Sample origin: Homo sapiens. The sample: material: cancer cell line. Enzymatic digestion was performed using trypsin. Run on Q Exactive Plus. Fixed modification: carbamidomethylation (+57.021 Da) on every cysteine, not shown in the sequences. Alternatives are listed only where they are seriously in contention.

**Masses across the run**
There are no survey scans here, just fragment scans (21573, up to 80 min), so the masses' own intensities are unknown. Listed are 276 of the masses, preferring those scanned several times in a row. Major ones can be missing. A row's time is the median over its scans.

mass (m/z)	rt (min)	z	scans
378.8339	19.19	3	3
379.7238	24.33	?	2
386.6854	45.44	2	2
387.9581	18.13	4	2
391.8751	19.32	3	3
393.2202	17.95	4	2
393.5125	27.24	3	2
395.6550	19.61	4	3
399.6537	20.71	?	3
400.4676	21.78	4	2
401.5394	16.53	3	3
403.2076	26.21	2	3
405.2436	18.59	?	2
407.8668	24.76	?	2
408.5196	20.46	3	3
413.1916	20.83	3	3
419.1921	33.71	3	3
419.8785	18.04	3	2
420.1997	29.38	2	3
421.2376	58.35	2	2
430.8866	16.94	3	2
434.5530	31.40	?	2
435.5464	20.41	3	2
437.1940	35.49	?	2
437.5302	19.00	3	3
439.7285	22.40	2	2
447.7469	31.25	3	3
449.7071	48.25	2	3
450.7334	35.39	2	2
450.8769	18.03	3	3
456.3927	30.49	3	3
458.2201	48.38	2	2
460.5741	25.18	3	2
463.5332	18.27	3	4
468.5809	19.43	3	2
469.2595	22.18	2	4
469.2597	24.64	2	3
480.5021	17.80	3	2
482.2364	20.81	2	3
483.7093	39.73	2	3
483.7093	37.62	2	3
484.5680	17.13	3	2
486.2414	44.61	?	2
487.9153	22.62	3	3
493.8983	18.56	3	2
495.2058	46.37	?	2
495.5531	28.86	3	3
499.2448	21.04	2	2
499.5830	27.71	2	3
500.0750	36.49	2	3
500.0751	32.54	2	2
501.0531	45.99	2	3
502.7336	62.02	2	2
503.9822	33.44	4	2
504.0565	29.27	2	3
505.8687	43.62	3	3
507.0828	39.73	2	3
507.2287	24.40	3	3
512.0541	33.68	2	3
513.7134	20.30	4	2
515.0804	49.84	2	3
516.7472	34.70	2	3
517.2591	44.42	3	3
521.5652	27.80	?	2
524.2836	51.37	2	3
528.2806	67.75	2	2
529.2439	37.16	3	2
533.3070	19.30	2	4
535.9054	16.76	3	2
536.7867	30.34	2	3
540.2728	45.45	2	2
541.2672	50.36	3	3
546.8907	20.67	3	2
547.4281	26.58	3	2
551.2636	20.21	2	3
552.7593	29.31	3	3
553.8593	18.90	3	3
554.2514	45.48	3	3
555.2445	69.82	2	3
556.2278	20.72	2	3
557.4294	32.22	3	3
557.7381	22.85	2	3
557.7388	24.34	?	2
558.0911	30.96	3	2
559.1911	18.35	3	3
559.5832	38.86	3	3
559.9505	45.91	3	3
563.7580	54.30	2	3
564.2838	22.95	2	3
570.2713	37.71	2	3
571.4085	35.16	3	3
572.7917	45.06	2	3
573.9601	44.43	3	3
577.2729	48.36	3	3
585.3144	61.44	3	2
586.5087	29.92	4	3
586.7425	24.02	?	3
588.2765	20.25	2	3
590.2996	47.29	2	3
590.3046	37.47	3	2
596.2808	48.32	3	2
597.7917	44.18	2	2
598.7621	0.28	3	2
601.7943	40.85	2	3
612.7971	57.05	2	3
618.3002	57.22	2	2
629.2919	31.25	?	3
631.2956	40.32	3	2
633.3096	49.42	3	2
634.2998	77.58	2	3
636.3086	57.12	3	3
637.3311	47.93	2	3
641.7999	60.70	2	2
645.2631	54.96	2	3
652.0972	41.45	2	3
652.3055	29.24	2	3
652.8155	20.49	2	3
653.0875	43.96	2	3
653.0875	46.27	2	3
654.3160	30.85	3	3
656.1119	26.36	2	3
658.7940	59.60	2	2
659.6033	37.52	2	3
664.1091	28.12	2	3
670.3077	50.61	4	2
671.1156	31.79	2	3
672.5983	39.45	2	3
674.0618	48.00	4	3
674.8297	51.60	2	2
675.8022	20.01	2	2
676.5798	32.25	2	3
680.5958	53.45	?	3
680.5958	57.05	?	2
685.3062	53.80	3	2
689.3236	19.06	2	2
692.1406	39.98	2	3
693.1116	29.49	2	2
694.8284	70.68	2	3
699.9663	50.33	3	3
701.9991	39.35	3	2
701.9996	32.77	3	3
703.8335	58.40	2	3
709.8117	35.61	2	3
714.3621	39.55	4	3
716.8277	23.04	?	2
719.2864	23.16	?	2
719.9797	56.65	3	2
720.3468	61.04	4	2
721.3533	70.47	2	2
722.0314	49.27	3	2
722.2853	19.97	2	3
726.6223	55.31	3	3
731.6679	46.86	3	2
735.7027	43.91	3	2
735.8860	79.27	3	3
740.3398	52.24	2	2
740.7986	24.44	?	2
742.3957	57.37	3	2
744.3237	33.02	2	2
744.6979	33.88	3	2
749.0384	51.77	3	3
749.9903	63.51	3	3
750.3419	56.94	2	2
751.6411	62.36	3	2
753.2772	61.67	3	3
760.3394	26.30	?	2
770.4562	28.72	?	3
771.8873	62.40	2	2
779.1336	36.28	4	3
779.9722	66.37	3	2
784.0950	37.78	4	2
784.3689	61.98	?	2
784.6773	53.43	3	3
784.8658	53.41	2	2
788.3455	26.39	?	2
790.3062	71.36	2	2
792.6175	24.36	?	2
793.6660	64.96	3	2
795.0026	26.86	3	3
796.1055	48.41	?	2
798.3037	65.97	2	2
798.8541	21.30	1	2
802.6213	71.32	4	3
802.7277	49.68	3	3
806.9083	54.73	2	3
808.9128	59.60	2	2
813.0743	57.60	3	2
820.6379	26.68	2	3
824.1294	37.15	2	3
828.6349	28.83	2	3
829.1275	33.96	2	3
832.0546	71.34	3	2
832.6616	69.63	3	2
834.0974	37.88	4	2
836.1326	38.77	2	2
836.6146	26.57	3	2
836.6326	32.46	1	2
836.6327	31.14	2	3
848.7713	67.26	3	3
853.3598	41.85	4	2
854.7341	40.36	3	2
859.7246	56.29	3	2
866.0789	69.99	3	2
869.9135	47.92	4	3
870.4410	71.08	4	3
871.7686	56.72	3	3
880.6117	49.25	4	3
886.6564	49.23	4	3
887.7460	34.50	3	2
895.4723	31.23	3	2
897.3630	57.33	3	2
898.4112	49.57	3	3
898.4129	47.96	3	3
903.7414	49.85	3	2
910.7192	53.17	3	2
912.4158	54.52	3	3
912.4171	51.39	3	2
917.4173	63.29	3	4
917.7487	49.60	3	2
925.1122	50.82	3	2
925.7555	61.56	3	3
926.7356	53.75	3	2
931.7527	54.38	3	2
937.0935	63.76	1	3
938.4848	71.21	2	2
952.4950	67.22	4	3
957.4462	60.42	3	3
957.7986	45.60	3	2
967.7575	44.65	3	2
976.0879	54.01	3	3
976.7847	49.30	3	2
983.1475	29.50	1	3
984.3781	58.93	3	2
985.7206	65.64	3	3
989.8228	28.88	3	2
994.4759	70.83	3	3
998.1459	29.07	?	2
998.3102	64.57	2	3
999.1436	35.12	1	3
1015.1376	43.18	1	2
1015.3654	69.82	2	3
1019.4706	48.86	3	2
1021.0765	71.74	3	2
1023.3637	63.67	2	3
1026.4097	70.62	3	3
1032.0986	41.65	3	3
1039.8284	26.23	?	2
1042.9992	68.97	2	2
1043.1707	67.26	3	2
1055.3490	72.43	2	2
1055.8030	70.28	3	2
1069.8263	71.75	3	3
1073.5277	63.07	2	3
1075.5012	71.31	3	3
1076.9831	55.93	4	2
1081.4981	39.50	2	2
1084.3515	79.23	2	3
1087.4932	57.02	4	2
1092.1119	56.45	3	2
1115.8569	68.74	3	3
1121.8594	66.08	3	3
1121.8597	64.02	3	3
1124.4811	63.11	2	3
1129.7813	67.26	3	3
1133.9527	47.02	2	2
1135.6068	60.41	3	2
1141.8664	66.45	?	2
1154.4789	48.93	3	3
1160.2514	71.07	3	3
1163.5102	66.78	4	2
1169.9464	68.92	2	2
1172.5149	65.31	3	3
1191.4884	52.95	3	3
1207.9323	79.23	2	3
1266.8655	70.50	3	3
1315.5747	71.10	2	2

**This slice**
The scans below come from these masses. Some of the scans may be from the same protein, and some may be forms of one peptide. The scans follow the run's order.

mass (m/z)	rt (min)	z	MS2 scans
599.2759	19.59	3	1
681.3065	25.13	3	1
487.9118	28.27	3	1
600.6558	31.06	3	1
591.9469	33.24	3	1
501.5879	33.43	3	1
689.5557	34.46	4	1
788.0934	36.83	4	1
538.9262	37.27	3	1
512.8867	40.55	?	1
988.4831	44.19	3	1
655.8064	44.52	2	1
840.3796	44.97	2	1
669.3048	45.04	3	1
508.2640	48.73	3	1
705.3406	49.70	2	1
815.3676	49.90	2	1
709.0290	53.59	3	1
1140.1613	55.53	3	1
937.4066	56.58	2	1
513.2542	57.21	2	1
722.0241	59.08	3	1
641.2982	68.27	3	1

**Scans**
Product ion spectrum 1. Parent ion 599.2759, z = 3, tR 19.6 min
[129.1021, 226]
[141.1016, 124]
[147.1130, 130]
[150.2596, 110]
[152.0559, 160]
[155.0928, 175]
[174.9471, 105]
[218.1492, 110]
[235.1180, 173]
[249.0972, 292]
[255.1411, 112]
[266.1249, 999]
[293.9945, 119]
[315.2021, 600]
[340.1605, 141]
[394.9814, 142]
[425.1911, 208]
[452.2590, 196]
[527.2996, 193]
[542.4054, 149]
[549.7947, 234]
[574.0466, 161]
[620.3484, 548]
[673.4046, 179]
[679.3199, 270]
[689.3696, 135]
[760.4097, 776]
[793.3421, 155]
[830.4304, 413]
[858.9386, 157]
Fragment annotation:
ion	m/z
y1-H2O	129.1021
y1	147.1130
y2	218.1492
internal HP	235.1180
b2-NH3	249.0972
b2	266.1249
y3	315.2021
b7^2	340.1605
b9-H2O^2	425.1911
y4	452.2590
y6	620.3484
b7	679.3199
y7-H3PO4	689.3696
y8-H3PO4	760.4097
Peptide call: HQPASASSTAAS[Phospho]PAHPAK
Conf.: 99%
Alternatives: none found

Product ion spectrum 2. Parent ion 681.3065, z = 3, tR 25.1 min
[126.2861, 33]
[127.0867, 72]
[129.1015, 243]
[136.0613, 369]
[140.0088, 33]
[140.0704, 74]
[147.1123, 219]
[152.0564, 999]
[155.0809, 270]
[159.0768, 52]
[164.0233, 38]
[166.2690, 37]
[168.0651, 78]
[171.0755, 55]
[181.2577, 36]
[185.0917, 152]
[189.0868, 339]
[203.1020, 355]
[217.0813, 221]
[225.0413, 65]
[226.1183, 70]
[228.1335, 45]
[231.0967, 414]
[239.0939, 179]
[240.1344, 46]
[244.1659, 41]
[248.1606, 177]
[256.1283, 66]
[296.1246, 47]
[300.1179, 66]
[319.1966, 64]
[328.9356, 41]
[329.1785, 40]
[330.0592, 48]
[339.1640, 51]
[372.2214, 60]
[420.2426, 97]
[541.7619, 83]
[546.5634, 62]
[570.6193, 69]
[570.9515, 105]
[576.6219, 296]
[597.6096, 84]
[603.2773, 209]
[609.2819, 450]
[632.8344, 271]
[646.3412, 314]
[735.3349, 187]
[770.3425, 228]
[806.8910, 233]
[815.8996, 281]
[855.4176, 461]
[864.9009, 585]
Fragment annotation:
ion	m/z
y1-H2O	129.1015
y1	147.1123
a2	189.0868
b2	217.0813
y2	248.1606
internal PGT	256.1283
b3-H2O	296.1246
y3	319.1966
y4	420.2426
y17^3	609.2819
y6	646.3412
y13^2	735.3349
y16-H3PO4^2	815.8996
y16^2	864.9009
Peptide call: SEPGTTSTQRPSS[Phospho]PETATK
Conf.: 65%
Alternatives: SEPGTTSTQRPS[Phospho]SPETATK - 15%; SEPGTTS[Phospho]TQRPSSPETATK - 5%; another sequence or form - 15%
The site of the modification is ambiguous.

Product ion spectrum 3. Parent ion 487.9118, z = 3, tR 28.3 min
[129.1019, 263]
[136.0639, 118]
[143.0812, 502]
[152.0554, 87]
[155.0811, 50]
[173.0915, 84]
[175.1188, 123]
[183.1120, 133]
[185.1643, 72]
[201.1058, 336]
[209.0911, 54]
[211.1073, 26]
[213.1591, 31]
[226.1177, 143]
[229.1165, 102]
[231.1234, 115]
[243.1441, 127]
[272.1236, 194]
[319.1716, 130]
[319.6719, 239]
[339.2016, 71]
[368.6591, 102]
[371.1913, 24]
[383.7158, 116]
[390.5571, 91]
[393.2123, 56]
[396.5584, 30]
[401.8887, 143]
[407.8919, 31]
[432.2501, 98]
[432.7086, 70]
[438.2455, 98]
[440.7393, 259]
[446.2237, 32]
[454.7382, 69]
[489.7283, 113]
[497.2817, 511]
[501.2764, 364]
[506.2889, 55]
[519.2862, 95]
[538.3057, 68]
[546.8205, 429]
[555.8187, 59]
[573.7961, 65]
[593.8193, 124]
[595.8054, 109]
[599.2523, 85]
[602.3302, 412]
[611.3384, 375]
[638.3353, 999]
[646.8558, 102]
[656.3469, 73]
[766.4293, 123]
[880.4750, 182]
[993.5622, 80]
Fragment annotation:
ion	m/z
b2	143.0812
y1	175.1188
internal VL-CO	185.1643
internal EV-H2O	211.1073
internal VL	213.1591
internal EV	229.1165
internal NK	243.1441
b3	272.1236
y3	319.1716
y6-H3PO4^2	319.6719
y6^2	368.6591
b4	371.1913
y7-H3PO4^2	383.7158
y4	432.2501
y7^2	432.7086
y8-H3PO4^2	440.7393
y8^2	489.7283
y9-H3PO4^2	497.2817
y5-H3PO4	501.2764
y10-H3PO4^2	546.8205
y10^2	595.8054
y5	599.2523
y11-H3PO4^2	611.3384
y6-H3PO4	638.3353
y12-H3PO4^2	646.8558
y7-H3PO4	766.4293
y8-H3PO4	880.4750
y9-H3PO4	993.5622
Peptide call: AAEVLNKHS[Phospho]LSGR
Conf.: 99%
Alternatives: none found

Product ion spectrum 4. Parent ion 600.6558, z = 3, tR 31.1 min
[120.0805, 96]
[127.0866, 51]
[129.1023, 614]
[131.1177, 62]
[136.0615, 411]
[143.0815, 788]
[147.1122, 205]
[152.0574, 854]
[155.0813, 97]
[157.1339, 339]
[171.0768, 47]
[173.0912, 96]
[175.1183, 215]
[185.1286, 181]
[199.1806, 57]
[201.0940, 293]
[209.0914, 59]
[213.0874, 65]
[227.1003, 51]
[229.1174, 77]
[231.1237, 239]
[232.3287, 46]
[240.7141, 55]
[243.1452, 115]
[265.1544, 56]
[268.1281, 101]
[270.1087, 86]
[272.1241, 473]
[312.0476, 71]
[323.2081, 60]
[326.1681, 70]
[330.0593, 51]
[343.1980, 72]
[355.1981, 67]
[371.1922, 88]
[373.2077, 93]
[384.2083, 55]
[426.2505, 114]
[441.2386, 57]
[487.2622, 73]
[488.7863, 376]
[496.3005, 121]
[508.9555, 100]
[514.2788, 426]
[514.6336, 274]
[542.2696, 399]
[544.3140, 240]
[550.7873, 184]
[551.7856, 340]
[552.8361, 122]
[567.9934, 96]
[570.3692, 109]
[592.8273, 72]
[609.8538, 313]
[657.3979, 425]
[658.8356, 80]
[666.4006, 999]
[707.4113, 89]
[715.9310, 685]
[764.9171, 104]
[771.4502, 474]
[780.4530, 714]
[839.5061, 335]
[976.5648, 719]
Compared with scan 3, the neutral mass is about 338.23 Da heavier. The peaks in common include that scan's b2, b3 and b4. Shifted by that mass, divided by the ion's charge: scan 3's y3 to 657.3979 (y6 here), y8^2 to 658.8356 (y11^2 here), y10^2 to 764.9171 (y13^2 here).
Fragment annotation:
ion	m/z
y1-H2O	129.1023
b2	143.0815
y1	147.1122
internal EV	229.1174
internal NK	243.1452
b3	272.1241
a4	343.1980
b7-NH3^2	355.1981
b4	371.1922
y9-H3PO4^2	488.7863
y10-H3PO4^2	552.8361
prec-H3PO4^3	567.9934
y5	570.3692
y10-H2O^2	592.8273
y11-H3PO4^2	609.8538
y6	657.3979
y11^2	658.8356
y12-H3PO4^2	666.4006
y13-H3PO4^2	715.9310
y13^2	764.9171
y14-H3PO4^2	780.4530
y8-H3PO4	839.5061
y9-H3PO4	976.5648
Peptide call: AAEVLNKHS[Phospho]LSGRPLK
Conf.: 98%
Alternatives: none found

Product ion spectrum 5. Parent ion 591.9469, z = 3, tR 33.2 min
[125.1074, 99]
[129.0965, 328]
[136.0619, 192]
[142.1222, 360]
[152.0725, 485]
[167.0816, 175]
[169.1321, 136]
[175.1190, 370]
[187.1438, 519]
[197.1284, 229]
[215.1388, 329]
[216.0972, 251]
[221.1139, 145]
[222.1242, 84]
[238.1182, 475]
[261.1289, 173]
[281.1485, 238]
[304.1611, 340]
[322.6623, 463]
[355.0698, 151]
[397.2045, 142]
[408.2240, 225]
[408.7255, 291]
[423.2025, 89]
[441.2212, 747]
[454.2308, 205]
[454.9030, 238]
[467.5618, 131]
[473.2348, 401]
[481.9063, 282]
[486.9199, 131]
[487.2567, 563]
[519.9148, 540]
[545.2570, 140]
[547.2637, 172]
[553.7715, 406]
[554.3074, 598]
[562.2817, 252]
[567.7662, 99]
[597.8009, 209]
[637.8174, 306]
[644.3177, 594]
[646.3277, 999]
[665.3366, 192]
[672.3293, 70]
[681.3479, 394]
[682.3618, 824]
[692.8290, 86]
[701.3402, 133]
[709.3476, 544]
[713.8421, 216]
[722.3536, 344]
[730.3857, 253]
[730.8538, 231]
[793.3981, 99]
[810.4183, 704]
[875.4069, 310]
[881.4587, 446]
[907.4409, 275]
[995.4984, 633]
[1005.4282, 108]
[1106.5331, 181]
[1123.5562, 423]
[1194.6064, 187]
Fragment annotation:
ion	m/z
y1	175.1190
a2	187.1438
b2-H2O	197.1284
b2	215.1388
y3^2	221.1139
y2	304.1611
y6-NH3^2	397.2045
y3	441.2212
y9-NH3^2	553.7715
y4	554.3074
y9^2	562.2817
y10^2	597.8009
y11-NH3^2	637.8174
y11^2	646.3277
y5-NH3	665.3366
b7-H3PO4	681.3479
y5	682.3618
y6-NH3	793.3981
y6	810.4183
y7	881.4587
y8	995.4984
y9-NH3	1106.5331
y9	1123.5562
y10	1194.6064
Peptide call: LTTS[Phospho]PAQNAQQLHER
Conf.: 75%
Alternatives: LTT[Phospho]SPAQNAQQLHER - 15%; LT[Phospho]TSPAQNAQQLHER - 5%
The site of the modification is ambiguous.

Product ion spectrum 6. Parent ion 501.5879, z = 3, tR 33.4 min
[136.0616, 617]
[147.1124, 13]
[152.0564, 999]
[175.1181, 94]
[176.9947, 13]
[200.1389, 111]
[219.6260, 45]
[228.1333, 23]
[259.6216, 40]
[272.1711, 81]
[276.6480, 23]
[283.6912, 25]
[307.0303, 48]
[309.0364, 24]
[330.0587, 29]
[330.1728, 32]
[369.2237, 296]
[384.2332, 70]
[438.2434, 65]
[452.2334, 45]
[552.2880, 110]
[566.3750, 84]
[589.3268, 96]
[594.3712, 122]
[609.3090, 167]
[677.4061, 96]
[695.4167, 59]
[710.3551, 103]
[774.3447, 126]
Fragment annotation:
ion	m/z
y1	175.1181
a2	200.1389
y4-H3PO4^2	219.6260
b2	228.1333
y2	272.1711
y5-H3PO4^2	276.6480
y3	369.2237
b3	384.2332
y4-H3PO4	438.2434
y5-H3PO4	552.2880
a5	566.3750
y11-H3PO4^2	589.3268
b5	594.3712
y6-H3PO4	609.3090
b6-H2O	677.4061
b6	695.4167
y7-H3PO4	710.3551
Peptide call: NIRPITTGNS[Phospho]PPR
Conf.: 99%
Alternatives: none found

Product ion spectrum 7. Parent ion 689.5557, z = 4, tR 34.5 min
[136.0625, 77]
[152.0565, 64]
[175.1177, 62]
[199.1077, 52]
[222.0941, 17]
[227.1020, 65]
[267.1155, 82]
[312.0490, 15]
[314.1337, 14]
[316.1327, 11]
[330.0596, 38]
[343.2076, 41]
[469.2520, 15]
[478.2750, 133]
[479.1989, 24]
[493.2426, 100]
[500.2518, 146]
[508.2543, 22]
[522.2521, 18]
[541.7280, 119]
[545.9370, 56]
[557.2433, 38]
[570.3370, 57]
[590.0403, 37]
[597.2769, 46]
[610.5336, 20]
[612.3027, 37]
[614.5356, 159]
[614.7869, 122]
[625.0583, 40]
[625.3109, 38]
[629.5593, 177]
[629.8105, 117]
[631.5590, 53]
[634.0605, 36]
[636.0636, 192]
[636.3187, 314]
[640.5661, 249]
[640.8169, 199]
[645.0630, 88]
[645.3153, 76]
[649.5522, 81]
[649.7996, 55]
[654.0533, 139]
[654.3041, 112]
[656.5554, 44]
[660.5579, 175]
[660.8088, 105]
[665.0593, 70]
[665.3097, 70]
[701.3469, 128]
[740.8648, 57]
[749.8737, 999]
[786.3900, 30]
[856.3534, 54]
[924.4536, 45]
Fragment annotation:
ion	m/z
y1	175.1177
internal SVR	343.2076
y9^2	478.2750
y14^3	500.2518
y15^3	545.9370
y5	570.3370
y22^4	597.2769
y18^3	612.3027
prec-H3PO4^4	665.0593
prec-H3PO4^4 M+1	665.3097
y13^2	701.3469
y14-H2O^2	740.8648
y14^2	749.8737
Peptide call: T[Phospho]TSVRS[Phospho]EAGAHPEGMEGATRPGLQR
Conf.: 20%
Alternatives: TT[Phospho]SVRS[Phospho]EAGAHPEGMEGATRPGLQR - 15%; T[Phospho]T[Phospho]SVRSEAGAHPEGMEGATRPGLQR - 15%; T[Phospho]TS[Phospho]VRSEAGAHPEGMEGATRPGLQR - 15%; another sequence or form - 35%
The site of the modification is ambiguous.

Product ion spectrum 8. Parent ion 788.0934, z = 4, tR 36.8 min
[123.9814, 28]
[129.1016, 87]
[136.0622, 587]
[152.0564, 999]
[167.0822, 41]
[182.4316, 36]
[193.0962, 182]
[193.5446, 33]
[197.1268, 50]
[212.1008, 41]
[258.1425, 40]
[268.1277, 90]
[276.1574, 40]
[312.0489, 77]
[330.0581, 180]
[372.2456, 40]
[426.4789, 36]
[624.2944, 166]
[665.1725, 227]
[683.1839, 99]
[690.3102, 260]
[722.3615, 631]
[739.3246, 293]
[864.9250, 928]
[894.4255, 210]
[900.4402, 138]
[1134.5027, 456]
Fragment annotation:
ion	m/z
y1-H2O	129.1016
internal PV	197.1268
internal GPG	212.1008
y2-H2O	258.1425
y2	276.1574
y12^2	624.2944
b6-H2O	665.1725
b6	683.1839
y6	690.3102
y14^2	722.3615
y17^2	864.9250
y18^2	900.4402
y11	1134.5027
Peptide call: SHM[Oxidation]S[Phospho]GSPGPGGSNTAPSTPVIGGSDKPGMEEK
Conf.: 35%
Alternatives: SHM[Oxidation]SGS[Phospho]PGPGGSNTAPSTPVIGGSDKPGMEEK - 30%; S[Phospho]HM[Oxidation]SGSPGPGGSNTAPSTPVIGGSDKPGMEEK - 25%
The site of the modification is ambiguous.

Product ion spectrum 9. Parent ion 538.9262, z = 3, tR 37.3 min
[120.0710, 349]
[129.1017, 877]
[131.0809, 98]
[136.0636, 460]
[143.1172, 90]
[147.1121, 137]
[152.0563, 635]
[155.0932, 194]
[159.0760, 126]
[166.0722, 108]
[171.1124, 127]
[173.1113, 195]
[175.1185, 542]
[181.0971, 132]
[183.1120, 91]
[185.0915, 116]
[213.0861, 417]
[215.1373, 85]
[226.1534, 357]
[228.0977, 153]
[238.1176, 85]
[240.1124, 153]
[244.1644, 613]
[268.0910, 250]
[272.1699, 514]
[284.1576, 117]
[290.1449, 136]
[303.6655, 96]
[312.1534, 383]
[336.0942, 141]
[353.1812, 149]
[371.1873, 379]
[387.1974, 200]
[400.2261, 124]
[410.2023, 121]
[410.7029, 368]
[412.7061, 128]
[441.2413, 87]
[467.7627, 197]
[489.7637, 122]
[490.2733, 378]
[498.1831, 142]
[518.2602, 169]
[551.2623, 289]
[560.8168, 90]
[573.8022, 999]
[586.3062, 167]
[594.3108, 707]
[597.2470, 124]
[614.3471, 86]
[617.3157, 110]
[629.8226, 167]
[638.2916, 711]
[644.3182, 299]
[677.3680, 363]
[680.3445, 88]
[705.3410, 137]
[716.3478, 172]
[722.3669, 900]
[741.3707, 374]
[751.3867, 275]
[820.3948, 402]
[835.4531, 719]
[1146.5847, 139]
Fragment annotation:
ion	m/z
y1	175.1185
b2-H3PO4	183.1120
y2	272.1699
b3-H3PO4	284.1576
internal PDV	312.1534
y6-NH3^2	353.1812
b4-H3PO4	371.1873
y3	400.2261
y8^2	467.7627
y10^2	573.8022
y5	594.3108
y11^2	617.3157
y6-NH3	705.3410
y6	722.3669
y7	835.4531
y10	1146.5847
Peptide call: LS[Phospho]TSPDVIQGHQPR
Conf.: 80%
Alternatives: LSTS[Phospho]PDVIQGHQPR - 10%; LST[Phospho]SPDVIQGHQPR - 10%
The site of the modification is ambiguous.

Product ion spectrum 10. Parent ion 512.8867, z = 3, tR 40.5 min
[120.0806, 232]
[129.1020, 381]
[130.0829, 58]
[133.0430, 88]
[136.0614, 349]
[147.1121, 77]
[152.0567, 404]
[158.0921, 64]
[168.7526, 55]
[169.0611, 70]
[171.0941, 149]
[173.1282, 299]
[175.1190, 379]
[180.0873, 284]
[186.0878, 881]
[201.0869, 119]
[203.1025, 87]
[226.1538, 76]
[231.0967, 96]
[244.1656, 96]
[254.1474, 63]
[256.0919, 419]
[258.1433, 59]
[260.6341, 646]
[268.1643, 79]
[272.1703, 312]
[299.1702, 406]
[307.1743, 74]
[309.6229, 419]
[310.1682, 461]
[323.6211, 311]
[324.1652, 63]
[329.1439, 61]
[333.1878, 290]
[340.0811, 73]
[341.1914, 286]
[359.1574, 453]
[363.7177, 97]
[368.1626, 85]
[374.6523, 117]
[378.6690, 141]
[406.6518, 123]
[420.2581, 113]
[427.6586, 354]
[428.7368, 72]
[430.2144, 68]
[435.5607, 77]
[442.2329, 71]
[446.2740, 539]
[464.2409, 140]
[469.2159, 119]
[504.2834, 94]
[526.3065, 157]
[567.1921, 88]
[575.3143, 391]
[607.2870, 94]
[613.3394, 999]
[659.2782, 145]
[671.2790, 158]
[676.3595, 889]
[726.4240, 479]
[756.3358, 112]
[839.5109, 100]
Fragment annotation:
ion	m/z
y1-NH3	158.0921
y1	175.1190
y3	333.1878
y4	446.2740
b5-H3PO4	567.1921
y5	575.3143
y6	676.3595
Peptide call: SRSS[Phospho]S[Phospho]PVTELASR
Conf.: 35%
Alternatives: S[Phospho]RSSS[Phospho]PVTELASR - 25%; SRS[Phospho]SS[Phospho]PVTELASR - 20%; S[Phospho]RSS[Phospho]SPVTELASR - 5%
The site of the modification is ambiguous.

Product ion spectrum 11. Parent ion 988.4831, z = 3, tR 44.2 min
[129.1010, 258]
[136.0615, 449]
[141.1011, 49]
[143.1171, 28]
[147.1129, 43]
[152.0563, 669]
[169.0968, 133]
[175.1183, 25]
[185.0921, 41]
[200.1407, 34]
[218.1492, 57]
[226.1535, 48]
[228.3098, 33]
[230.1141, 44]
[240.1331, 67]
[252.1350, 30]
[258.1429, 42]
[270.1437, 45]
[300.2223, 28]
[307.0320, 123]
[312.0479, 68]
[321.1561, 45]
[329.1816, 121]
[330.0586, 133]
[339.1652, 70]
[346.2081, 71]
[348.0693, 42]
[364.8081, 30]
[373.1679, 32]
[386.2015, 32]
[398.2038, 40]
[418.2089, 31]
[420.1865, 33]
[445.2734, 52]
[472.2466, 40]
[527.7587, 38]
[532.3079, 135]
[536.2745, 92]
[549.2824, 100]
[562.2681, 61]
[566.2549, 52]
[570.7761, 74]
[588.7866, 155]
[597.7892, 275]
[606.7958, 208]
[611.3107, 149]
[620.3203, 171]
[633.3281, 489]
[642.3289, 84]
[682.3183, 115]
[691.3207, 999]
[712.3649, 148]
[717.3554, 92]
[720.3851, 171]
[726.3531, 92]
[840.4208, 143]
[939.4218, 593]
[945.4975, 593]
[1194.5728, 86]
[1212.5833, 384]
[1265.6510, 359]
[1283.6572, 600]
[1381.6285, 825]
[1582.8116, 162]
Fragment annotation:
ion	m/z
y1-H2O	129.1010
internal PA-CO	141.1011
y1	147.1129
internal PA	169.0968
b3-NH3^2	185.0921
y2-H2O	200.1407
y2	218.1492
internal TQ	230.1141
b2-NH3	240.1331
internal PAT-H2O	252.1350
y5-NH3^2	258.1429
internal PAT	270.1437
y3-NH3	329.1816
y3	346.2081
internal VDSA	373.1679
b3	386.2015
internal PATQ	398.2038
y4	445.2734
b10^2	527.7587
y5	532.3079
b11-H2O^2	562.2681
b12-H2O^2	597.7892
b12^2	606.7958
b6	611.3107
y13-H3PO4^2	642.3289
y13-H2O^2	682.3183
y13^2	691.3207
b7	712.3649
y7	720.3851
b15-H2O^2	726.3531
b8	840.4208
y9	945.4975
b12-H2O	1194.5728
b12	1212.5833
y13-H3PO4	1283.6572
y13	1381.6285
b16	1582.8116
Peptide call: KQEGPATQVDSAVGTLPATS[Phospho]PQSTSVQAK
Conf.: 80%
Alternatives: KQEGPATQVDSAVGTLPAT[Phospho]SPQSTSVQAK - 15%
The site of the modification is ambiguous.

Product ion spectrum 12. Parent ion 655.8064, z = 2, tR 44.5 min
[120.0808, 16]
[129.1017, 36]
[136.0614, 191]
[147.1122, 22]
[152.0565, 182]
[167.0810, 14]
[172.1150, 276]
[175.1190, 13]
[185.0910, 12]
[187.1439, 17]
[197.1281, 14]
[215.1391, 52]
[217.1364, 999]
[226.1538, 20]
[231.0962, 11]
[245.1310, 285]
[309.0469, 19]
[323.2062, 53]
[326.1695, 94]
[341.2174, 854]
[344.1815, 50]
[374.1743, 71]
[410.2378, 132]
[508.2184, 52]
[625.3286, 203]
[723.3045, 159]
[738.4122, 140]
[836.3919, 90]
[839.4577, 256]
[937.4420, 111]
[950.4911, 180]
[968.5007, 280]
Fragment annotation:
ion	m/z
y1-H2O	129.1017
y1	147.1122
internal TL-CO	187.1439
internal TL-H2O	197.1281
internal TL	215.1391
a2	217.1364
y2-H2O	226.1538
internal ET	231.0962
b2	245.1310
y3-H2O	323.2062
internal LET-H2O	326.1695
y3	341.2174
internal LET	344.1815
b3	374.1743
y4-H3PO4	410.2378
y4	508.2184
y6-H3PO4	625.3286
y6	723.3045
y7-H3PO4	738.4122
y7	836.3919
y8-H3PO4	839.4577
y8	937.4420
y9-H3PO4	968.5007
Peptide call: MLETLSQS[Phospho]PPK
Conf.: 99%
Alternatives: none found

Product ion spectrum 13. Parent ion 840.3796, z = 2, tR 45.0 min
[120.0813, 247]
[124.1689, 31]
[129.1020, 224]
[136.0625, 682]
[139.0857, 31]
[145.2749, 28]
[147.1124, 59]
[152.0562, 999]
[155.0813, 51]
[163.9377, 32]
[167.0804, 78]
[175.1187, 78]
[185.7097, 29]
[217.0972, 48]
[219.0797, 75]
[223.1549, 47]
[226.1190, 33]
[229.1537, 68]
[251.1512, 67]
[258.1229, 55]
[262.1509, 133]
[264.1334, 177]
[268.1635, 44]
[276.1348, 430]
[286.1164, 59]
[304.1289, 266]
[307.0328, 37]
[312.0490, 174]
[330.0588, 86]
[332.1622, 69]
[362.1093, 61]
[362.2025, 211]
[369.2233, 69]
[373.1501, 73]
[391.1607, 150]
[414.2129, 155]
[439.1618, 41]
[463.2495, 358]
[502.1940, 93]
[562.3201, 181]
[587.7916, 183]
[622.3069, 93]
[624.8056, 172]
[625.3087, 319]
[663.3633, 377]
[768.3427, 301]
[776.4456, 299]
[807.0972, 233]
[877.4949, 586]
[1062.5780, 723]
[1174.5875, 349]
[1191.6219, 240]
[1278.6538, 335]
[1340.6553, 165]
Fragment annotation:
ion	m/z
immonium F	120.0813
y1-H2O	129.1020
y1	147.1124
b3-H3PO4	304.1289
y4	362.2025
b4-H3PO4	391.1607
y5	463.2495
y6	562.3201
y12-NH3^2	587.7916
y7	663.3633
y8	776.4456
y9	877.4949
y11	1062.5780
y12-NH3	1174.5875
y12	1191.6219
y13	1278.6538
Peptide call: S[Phospho]SFSEGQTLTVTSGAK
Conf.: 55%
Alternatives: SS[Phospho]FSEGQTLTVTSGAK - 45%
The site of the modification is ambiguous.

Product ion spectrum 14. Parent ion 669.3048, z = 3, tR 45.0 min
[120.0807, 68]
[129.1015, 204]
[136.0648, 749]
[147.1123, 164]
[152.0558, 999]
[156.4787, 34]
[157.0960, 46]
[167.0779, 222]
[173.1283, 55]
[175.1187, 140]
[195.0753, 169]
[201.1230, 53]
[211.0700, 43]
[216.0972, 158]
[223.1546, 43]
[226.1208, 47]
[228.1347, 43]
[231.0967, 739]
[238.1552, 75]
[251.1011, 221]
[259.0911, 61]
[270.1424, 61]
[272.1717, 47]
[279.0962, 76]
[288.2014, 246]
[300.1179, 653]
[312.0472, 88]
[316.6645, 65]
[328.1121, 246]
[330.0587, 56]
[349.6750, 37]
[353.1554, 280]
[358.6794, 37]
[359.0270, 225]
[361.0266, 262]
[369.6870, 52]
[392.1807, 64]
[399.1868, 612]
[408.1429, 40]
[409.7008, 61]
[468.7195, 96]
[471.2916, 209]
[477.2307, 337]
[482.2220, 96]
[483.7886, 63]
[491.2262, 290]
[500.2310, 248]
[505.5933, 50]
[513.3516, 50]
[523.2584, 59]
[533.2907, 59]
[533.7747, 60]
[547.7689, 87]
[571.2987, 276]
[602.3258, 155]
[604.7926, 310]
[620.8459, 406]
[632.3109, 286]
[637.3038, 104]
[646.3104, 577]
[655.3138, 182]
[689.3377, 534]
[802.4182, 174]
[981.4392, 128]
Fragment annotation:
ion	m/z
b2	216.0972
y2	231.0967
y3-H3PO4	300.1179
b3	353.1554
y4-H3PO4	399.1868
b8^2	409.7008
b9-H2O^2	482.2220
b9^2	491.2262
y5-H3PO4	500.2310
b5	523.2584
b10^2	547.7689
b11^2	604.7926
b12-H2O^2	646.3104
b12^2	655.3138
b9	981.4392
Peptide call: TNHIGHTGYLNTVTVS[Phospho]PD
Conf.: 98%
Alternatives: none found

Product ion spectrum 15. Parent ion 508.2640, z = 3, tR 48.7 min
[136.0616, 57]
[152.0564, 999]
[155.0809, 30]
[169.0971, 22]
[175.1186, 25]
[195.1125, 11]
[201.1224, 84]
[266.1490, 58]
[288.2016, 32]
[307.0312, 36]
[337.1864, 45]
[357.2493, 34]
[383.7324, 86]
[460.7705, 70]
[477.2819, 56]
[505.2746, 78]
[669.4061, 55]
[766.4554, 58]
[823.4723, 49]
Fragment annotation:
ion	m/z
b2	169.0971
y1	175.1186
internal APP	266.1490
y2	288.2016
b4	337.1864
y7-H3PO4^2	383.7324
y9-H3PO4^2	460.7705
a6	477.2819
b6	505.2746
y6-H3PO4	669.4061
y7-H3PO4	766.4554
y8-H3PO4	823.4723
Peptide call: PAAPPAPGPGQLT[Phospho]LR
Conf.: 98%
Alternatives: none found

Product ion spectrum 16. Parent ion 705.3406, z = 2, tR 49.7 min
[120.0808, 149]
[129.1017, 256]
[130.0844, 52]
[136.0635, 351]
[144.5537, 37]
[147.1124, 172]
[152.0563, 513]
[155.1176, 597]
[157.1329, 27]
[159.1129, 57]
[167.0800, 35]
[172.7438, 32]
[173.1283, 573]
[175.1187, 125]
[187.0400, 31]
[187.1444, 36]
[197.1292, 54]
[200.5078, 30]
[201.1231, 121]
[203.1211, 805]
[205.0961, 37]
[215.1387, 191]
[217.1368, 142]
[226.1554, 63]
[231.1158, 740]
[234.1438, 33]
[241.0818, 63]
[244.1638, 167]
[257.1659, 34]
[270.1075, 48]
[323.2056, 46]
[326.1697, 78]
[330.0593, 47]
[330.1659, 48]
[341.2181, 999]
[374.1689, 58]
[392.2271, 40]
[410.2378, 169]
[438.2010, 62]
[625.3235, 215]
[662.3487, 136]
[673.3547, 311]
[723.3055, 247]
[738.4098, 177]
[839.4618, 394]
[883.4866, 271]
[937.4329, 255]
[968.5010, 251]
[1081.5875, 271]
Compared with scan 12, the neutral mass is about 99.07 Da heavier. Shared peaks include that scan's y1, y3, y6 and y8.
Fragment annotation:
ion	m/z
y1-H2O	129.1017
y1-NH3	130.0844
y1	147.1124
internal LS-CO	173.1283
internal TL-CO	187.1444
internal TL-H2O	197.1292
internal LS	201.1231
a2	203.1211
internal TL	215.1387
y2-H2O	226.1554
b2	231.1158
y2	244.1638
y3-H2O	323.2056
y3	341.2181
y4-H3PO4	410.2378
y6-H3PO4	625.3235
y6	723.3055
y7-H3PO4	738.4098
y8-H3PO4	839.4618
y8	937.4329
y9-H3PO4	968.5010
y10-H3PO4	1081.5875
Peptide call: VMLETLSQS[Phospho]PPK
Conf.: 95%
Alternatives: VMLETLS[Phospho]QSPPK - 5%
The site of the modification is ambiguous.

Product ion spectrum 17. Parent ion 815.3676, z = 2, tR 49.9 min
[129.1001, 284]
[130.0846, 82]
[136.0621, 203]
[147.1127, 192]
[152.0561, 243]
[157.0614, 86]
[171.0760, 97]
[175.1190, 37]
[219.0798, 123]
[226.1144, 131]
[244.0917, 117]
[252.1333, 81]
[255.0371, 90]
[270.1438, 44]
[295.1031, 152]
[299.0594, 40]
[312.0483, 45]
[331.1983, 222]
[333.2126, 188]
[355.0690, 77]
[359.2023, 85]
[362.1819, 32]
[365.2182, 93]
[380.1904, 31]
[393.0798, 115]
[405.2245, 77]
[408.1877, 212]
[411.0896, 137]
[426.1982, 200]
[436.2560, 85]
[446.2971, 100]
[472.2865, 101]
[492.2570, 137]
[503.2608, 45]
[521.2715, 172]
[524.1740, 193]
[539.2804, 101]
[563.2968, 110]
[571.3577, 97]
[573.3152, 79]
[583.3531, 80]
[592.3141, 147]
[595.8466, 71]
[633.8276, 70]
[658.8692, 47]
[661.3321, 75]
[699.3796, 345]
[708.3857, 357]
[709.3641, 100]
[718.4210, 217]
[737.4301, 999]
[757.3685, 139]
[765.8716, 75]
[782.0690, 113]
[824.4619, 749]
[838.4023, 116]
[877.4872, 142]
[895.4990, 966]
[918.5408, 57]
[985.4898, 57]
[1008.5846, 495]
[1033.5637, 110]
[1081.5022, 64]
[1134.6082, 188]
Fragment annotation:
ion	m/z
y1-NH3	130.0846
y1	147.1127
b2-H3PO4	157.0614
b3-H3PO4	244.0917
b2	255.0371
y3	333.2126
internal PGHI	405.2245
b4-H3PO4	411.0896
y4	446.2971
internal PGHIS	492.2570
b5-H3PO4	524.1740
y5	583.3531
y12-H3PO4^2	595.8466
y7	737.4301
y8	824.4619
y9-H2O	877.4872
y9	895.4990
y10	1008.5846
Peptide call: SS[Phospho]SS[Phospho]LLASPGHISVK
Conf.: 60%
Alternatives: S[Phospho]SSS[Phospho]LLASPGHISVK - 25%; SSS[Phospho]S[Phospho]LLASPGHISVK - 10%
The site of the modification is ambiguous.

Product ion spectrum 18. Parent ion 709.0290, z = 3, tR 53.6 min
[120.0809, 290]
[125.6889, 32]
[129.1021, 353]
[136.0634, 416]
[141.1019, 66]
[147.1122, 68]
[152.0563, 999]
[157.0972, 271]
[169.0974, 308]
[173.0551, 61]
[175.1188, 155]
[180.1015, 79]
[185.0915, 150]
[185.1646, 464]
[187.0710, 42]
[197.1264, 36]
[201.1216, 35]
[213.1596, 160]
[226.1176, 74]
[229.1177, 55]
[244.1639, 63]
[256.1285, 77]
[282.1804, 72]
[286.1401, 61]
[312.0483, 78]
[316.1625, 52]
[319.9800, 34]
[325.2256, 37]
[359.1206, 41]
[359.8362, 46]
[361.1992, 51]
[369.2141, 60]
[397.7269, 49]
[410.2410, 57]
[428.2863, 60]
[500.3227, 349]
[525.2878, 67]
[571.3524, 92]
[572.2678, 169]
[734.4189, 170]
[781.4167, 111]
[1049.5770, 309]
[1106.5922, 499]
Fragment annotation:
ion	m/z
immonium F	120.0809
y1-H2O	129.1021
y1	147.1122
a2	157.0972
b2	185.0915
internal SPA	256.1285
internal PAI	282.1804
internal PAF	316.1625
internal SPAI	369.2141
y4	500.3227
y9^2	525.2878
y5	571.3524
y6	734.4189
y15-H3PO4^2	781.4167
y9	1049.5770
Peptide call: PSPAISVSVS[Phospho]APAFYAPQKK
Conf.: 40%
Alternatives: PSPAISVS[Phospho]VSAPAFYAPQKK - 25%; PSPAIS[Phospho]VSVSAPAFYAPQKK - 25%
The site of the modification is ambiguous.

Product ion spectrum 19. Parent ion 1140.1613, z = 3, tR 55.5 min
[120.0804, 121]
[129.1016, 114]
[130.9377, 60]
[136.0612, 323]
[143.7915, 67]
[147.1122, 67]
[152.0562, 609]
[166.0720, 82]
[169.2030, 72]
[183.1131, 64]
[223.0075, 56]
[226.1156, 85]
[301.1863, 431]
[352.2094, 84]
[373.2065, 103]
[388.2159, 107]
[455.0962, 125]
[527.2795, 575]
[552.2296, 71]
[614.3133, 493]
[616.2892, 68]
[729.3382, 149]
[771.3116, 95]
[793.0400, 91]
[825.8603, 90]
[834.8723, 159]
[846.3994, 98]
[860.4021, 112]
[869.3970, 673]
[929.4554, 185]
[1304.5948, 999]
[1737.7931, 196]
Fragment annotation:
ion	m/z
y1-H2O	129.1016
y1	147.1122
b2-NH3	183.1131
y3	373.2065
y5	527.2795
y6	614.3133
y7	729.3382
y9	929.4554
y12	1304.5948
Peptide call: KALSEEMADTLEEGSASPTS[Phospho]PDYSLDSPGPEK
Conf.: 35%
Alternatives: KALSEEMADTLEEGSAS[Phospho]PTSPDYSLDSPGPEK - 35%; KALSEEMADTLEEGS[Phospho]ASPTSPDYSLDSPGPEK - 5%; another sequence or form - 25%
The site of the modification is ambiguous.

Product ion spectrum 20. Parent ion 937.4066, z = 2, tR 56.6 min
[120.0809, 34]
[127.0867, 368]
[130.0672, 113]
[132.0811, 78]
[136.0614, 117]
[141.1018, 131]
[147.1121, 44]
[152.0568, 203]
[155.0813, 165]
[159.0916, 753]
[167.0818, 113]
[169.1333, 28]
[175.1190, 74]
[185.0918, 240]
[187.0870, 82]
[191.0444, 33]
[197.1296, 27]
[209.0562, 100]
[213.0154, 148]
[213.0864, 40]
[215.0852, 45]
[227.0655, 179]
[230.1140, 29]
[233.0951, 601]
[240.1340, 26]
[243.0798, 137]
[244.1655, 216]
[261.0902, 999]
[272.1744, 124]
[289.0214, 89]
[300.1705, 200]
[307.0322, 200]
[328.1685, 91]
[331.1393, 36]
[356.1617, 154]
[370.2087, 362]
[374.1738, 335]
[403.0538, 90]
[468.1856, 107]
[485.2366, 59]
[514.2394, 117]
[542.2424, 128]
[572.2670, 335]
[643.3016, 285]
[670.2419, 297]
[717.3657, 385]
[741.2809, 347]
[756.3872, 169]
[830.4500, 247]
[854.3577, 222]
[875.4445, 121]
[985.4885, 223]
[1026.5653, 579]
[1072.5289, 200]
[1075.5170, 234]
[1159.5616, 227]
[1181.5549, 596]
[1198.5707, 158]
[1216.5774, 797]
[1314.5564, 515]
Fragment annotation:
ion	m/z
y1	147.1121
immonium W	159.0916
internal TQ	230.1140
a2	233.0951
b2-H2O	243.0798
y2	244.1655
b2	261.0902
internal LW-CO	272.1744
internal LW	300.1705
internal WGS	331.1393
b3-H2O	356.1617
y4-H3PO4	370.2087
b3	374.1738
y4	468.1856
y5-H3PO4	485.2366
y10^2	542.2424
y6-H3PO4	572.2670
y7-H3PO4	643.3016
y6	670.2419
y7	741.2809
y8-H3PO4	756.3872
y8	854.3577
y10-H3PO4	985.4885
y11-H3PO4	1072.5289
y12-H3PO4	1159.5616
y13-H3PO4	1216.5774
y13	1314.5564
Peptide call: EMLWGSSTQLASDGS[Phospho]PK
Conf.: 99%
Alternatives: none found

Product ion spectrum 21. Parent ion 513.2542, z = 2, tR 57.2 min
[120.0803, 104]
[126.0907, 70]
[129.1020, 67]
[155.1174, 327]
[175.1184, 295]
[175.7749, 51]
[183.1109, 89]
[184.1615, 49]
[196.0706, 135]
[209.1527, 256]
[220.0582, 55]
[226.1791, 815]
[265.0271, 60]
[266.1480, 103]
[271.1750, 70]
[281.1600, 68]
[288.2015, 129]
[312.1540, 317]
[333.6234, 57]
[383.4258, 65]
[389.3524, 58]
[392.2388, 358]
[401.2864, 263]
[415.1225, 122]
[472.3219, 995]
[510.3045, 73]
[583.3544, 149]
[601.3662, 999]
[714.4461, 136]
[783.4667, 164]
Fragment annotation:
ion	m/z
y1	175.1184
y2-NH3	271.1750
y2	288.2015
y7-H3PO4^2	392.2388
y3	401.2864
y4	472.3219
y5-H2O	583.3544
y5	601.3662
y6	714.4461
y7-H3PO4	783.4667
Peptide call: GSS[Phospho]LEALLR
Conf.: 95%
Alternatives: none found

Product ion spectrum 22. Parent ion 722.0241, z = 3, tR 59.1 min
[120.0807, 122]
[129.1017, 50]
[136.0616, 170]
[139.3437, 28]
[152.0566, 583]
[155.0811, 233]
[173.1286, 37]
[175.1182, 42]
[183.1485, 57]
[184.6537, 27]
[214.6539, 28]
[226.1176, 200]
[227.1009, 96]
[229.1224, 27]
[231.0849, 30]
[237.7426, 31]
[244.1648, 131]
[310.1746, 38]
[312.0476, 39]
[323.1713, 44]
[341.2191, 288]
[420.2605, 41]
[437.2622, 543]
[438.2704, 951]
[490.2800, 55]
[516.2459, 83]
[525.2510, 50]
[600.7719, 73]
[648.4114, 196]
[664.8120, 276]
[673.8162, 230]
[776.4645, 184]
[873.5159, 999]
Fragment annotation:
ion	m/z
y1-H2O	129.1017
b2-H2O	155.0811
internal PGA	226.1176
internal PE	227.1009
y2	244.1648
internal PGAP	323.1713
y3	341.2191
y4-H2O	420.2605
y9^2	437.2622
y4	438.2704
y6	648.4114
y8	776.4645
y9	873.5159
Peptide call: ATGDTS[Phospho]PEPELLPGAPLPPPK
Conf.: 65%
Alternatives: AT[Phospho]GDTSPEPELLPGAPLPPPK - 15%; ATGDT[Phospho]SPEPELLPGAPLPPPK - 10%
The site of the modification is ambiguous.

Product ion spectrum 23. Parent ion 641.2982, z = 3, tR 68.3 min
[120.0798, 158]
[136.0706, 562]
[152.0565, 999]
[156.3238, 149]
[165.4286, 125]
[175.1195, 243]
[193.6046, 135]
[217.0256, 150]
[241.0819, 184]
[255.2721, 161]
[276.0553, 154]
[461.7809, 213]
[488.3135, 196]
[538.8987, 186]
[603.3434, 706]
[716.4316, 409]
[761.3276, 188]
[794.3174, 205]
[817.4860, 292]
Fragment annotation:
ion	m/z
y1	175.1195
y4	488.3135
y5	603.3434
y6	716.4316
y7	817.4860
Peptide call: TS[Phospho]SIADEGTYTLDSILR
Conf.: 25%
Alternatives: TSS[Phospho]IADEGTYTLDSILR - 20%; TSSIADEGT[Phospho]YTLDSILR - 15%; T[Phospho]SSIADEGTYTLDSILR - 15%; another sequence or form - 25%
The site of the modification is ambiguous.

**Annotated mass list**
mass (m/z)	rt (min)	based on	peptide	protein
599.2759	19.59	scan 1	HQPASASSTAAS[Phospho]PAHPAK	EP400
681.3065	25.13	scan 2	SEPGTTSTQRPSS[Phospho]PETATK (site uncertain)	SRRM2
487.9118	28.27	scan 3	AAEVLNKHS[Phospho]LSGR	HNRNPM
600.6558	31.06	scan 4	AAEVLNKHS[Phospho]LSGRPLK	HNRNPM
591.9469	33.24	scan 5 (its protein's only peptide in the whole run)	LTTS[Phospho]PAQNAQQLHER (site uncertain)	ELMO1 (rests on one peptide)
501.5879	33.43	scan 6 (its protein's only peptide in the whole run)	NIRPITTGNS[Phospho]PPR	RPA1 (rests on one peptide)
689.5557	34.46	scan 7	T[Phospho]TSVRS[Phospho]EAGAHPEGMEGATRPGLQR (only a guess)	P2RY8, if the peptide is right
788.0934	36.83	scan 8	SHM[Oxidation]S[Phospho]GSPGPGGSNTAPSTPVIGGSDKPGMEEK (site uncertain)	ESYT2
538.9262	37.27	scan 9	LS[Phospho]TSPDVIQGHQPR (site uncertain)	UBE2J1
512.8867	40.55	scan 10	SRSS[Phospho]S[Phospho]PVTELASR (site uncertain)	SRRM2
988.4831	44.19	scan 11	KQEGPATQVDSAVGTLPATS[Phospho]PQSTSVQAK (site uncertain)	a variant or close relative of TCOF1
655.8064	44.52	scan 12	MLETLSQS[Phospho]PPK	PCBP2
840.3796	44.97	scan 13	S[Phospho]SFSEGQTLTVTSGAK (site uncertain)	RUBCN
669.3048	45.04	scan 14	TNHIGHTGYLNTVTVS[Phospho]PD	RACK1
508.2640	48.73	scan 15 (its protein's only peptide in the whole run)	PAAPPAPGPGQLT[Phospho]LR	VAT1 (rests on one peptide)
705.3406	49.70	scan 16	VMLETLSQS[Phospho]PPK (site uncertain)	PCBP2
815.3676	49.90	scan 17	SS[Phospho]SS[Phospho]LLASPGHISVK (site uncertain)	ESYT2
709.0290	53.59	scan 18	PSPAISVSVS[Phospho]APAFYAPQKK (site uncertain)	ZYX
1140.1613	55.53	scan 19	KALSEEMADTLEEGSASPTS[Phospho]PDYSLDSPGPEK (only a guess)	SASH3, if the peptide is right
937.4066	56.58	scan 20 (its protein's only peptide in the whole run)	EMLWGSSTQLASDGS[Phospho]PK	DOCK11 (rests on one peptide)
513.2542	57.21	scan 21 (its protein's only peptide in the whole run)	GSS[Phospho]LEALLR	DPF2 (rests on one peptide)
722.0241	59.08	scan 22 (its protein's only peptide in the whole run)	ATGDTS[Phospho]PEPELLPGAPLPPPK (site uncertain)	EIF3G (rests on one peptide)
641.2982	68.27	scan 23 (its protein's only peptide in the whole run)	TS[Phospho]SIADEGTYTLDSILR (only a guess)	MYO5A, if the peptide is right (rests on one peptide)

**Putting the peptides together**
- Scans 2 and 10: 2 peptides of Serine/arginine repetitive matrix protein 2 (SRRM2, Q9UQ35). These scans cover residues 311-329 and 1099-1111 of its 2752 residues.
- Scans 3 and 4: 2 peptides of Heterogeneous nuclear ribonucleoprotein M (HNRNPM, P52272). These scans cover residues 128-143 of its 730 residues.
- Scans 8 and 17: 2 peptides of Extended synaptotagmin-2 (ESYT2, A0FGR8). These scans cover residues 688-719 and 736-750 of its 921 residues.
- Scans 12 and 16: 2 peptides of Poly(rC)-binding protein 2 (PCBP2, Q15366). These scans cover residues 165-176 of its 365 residues.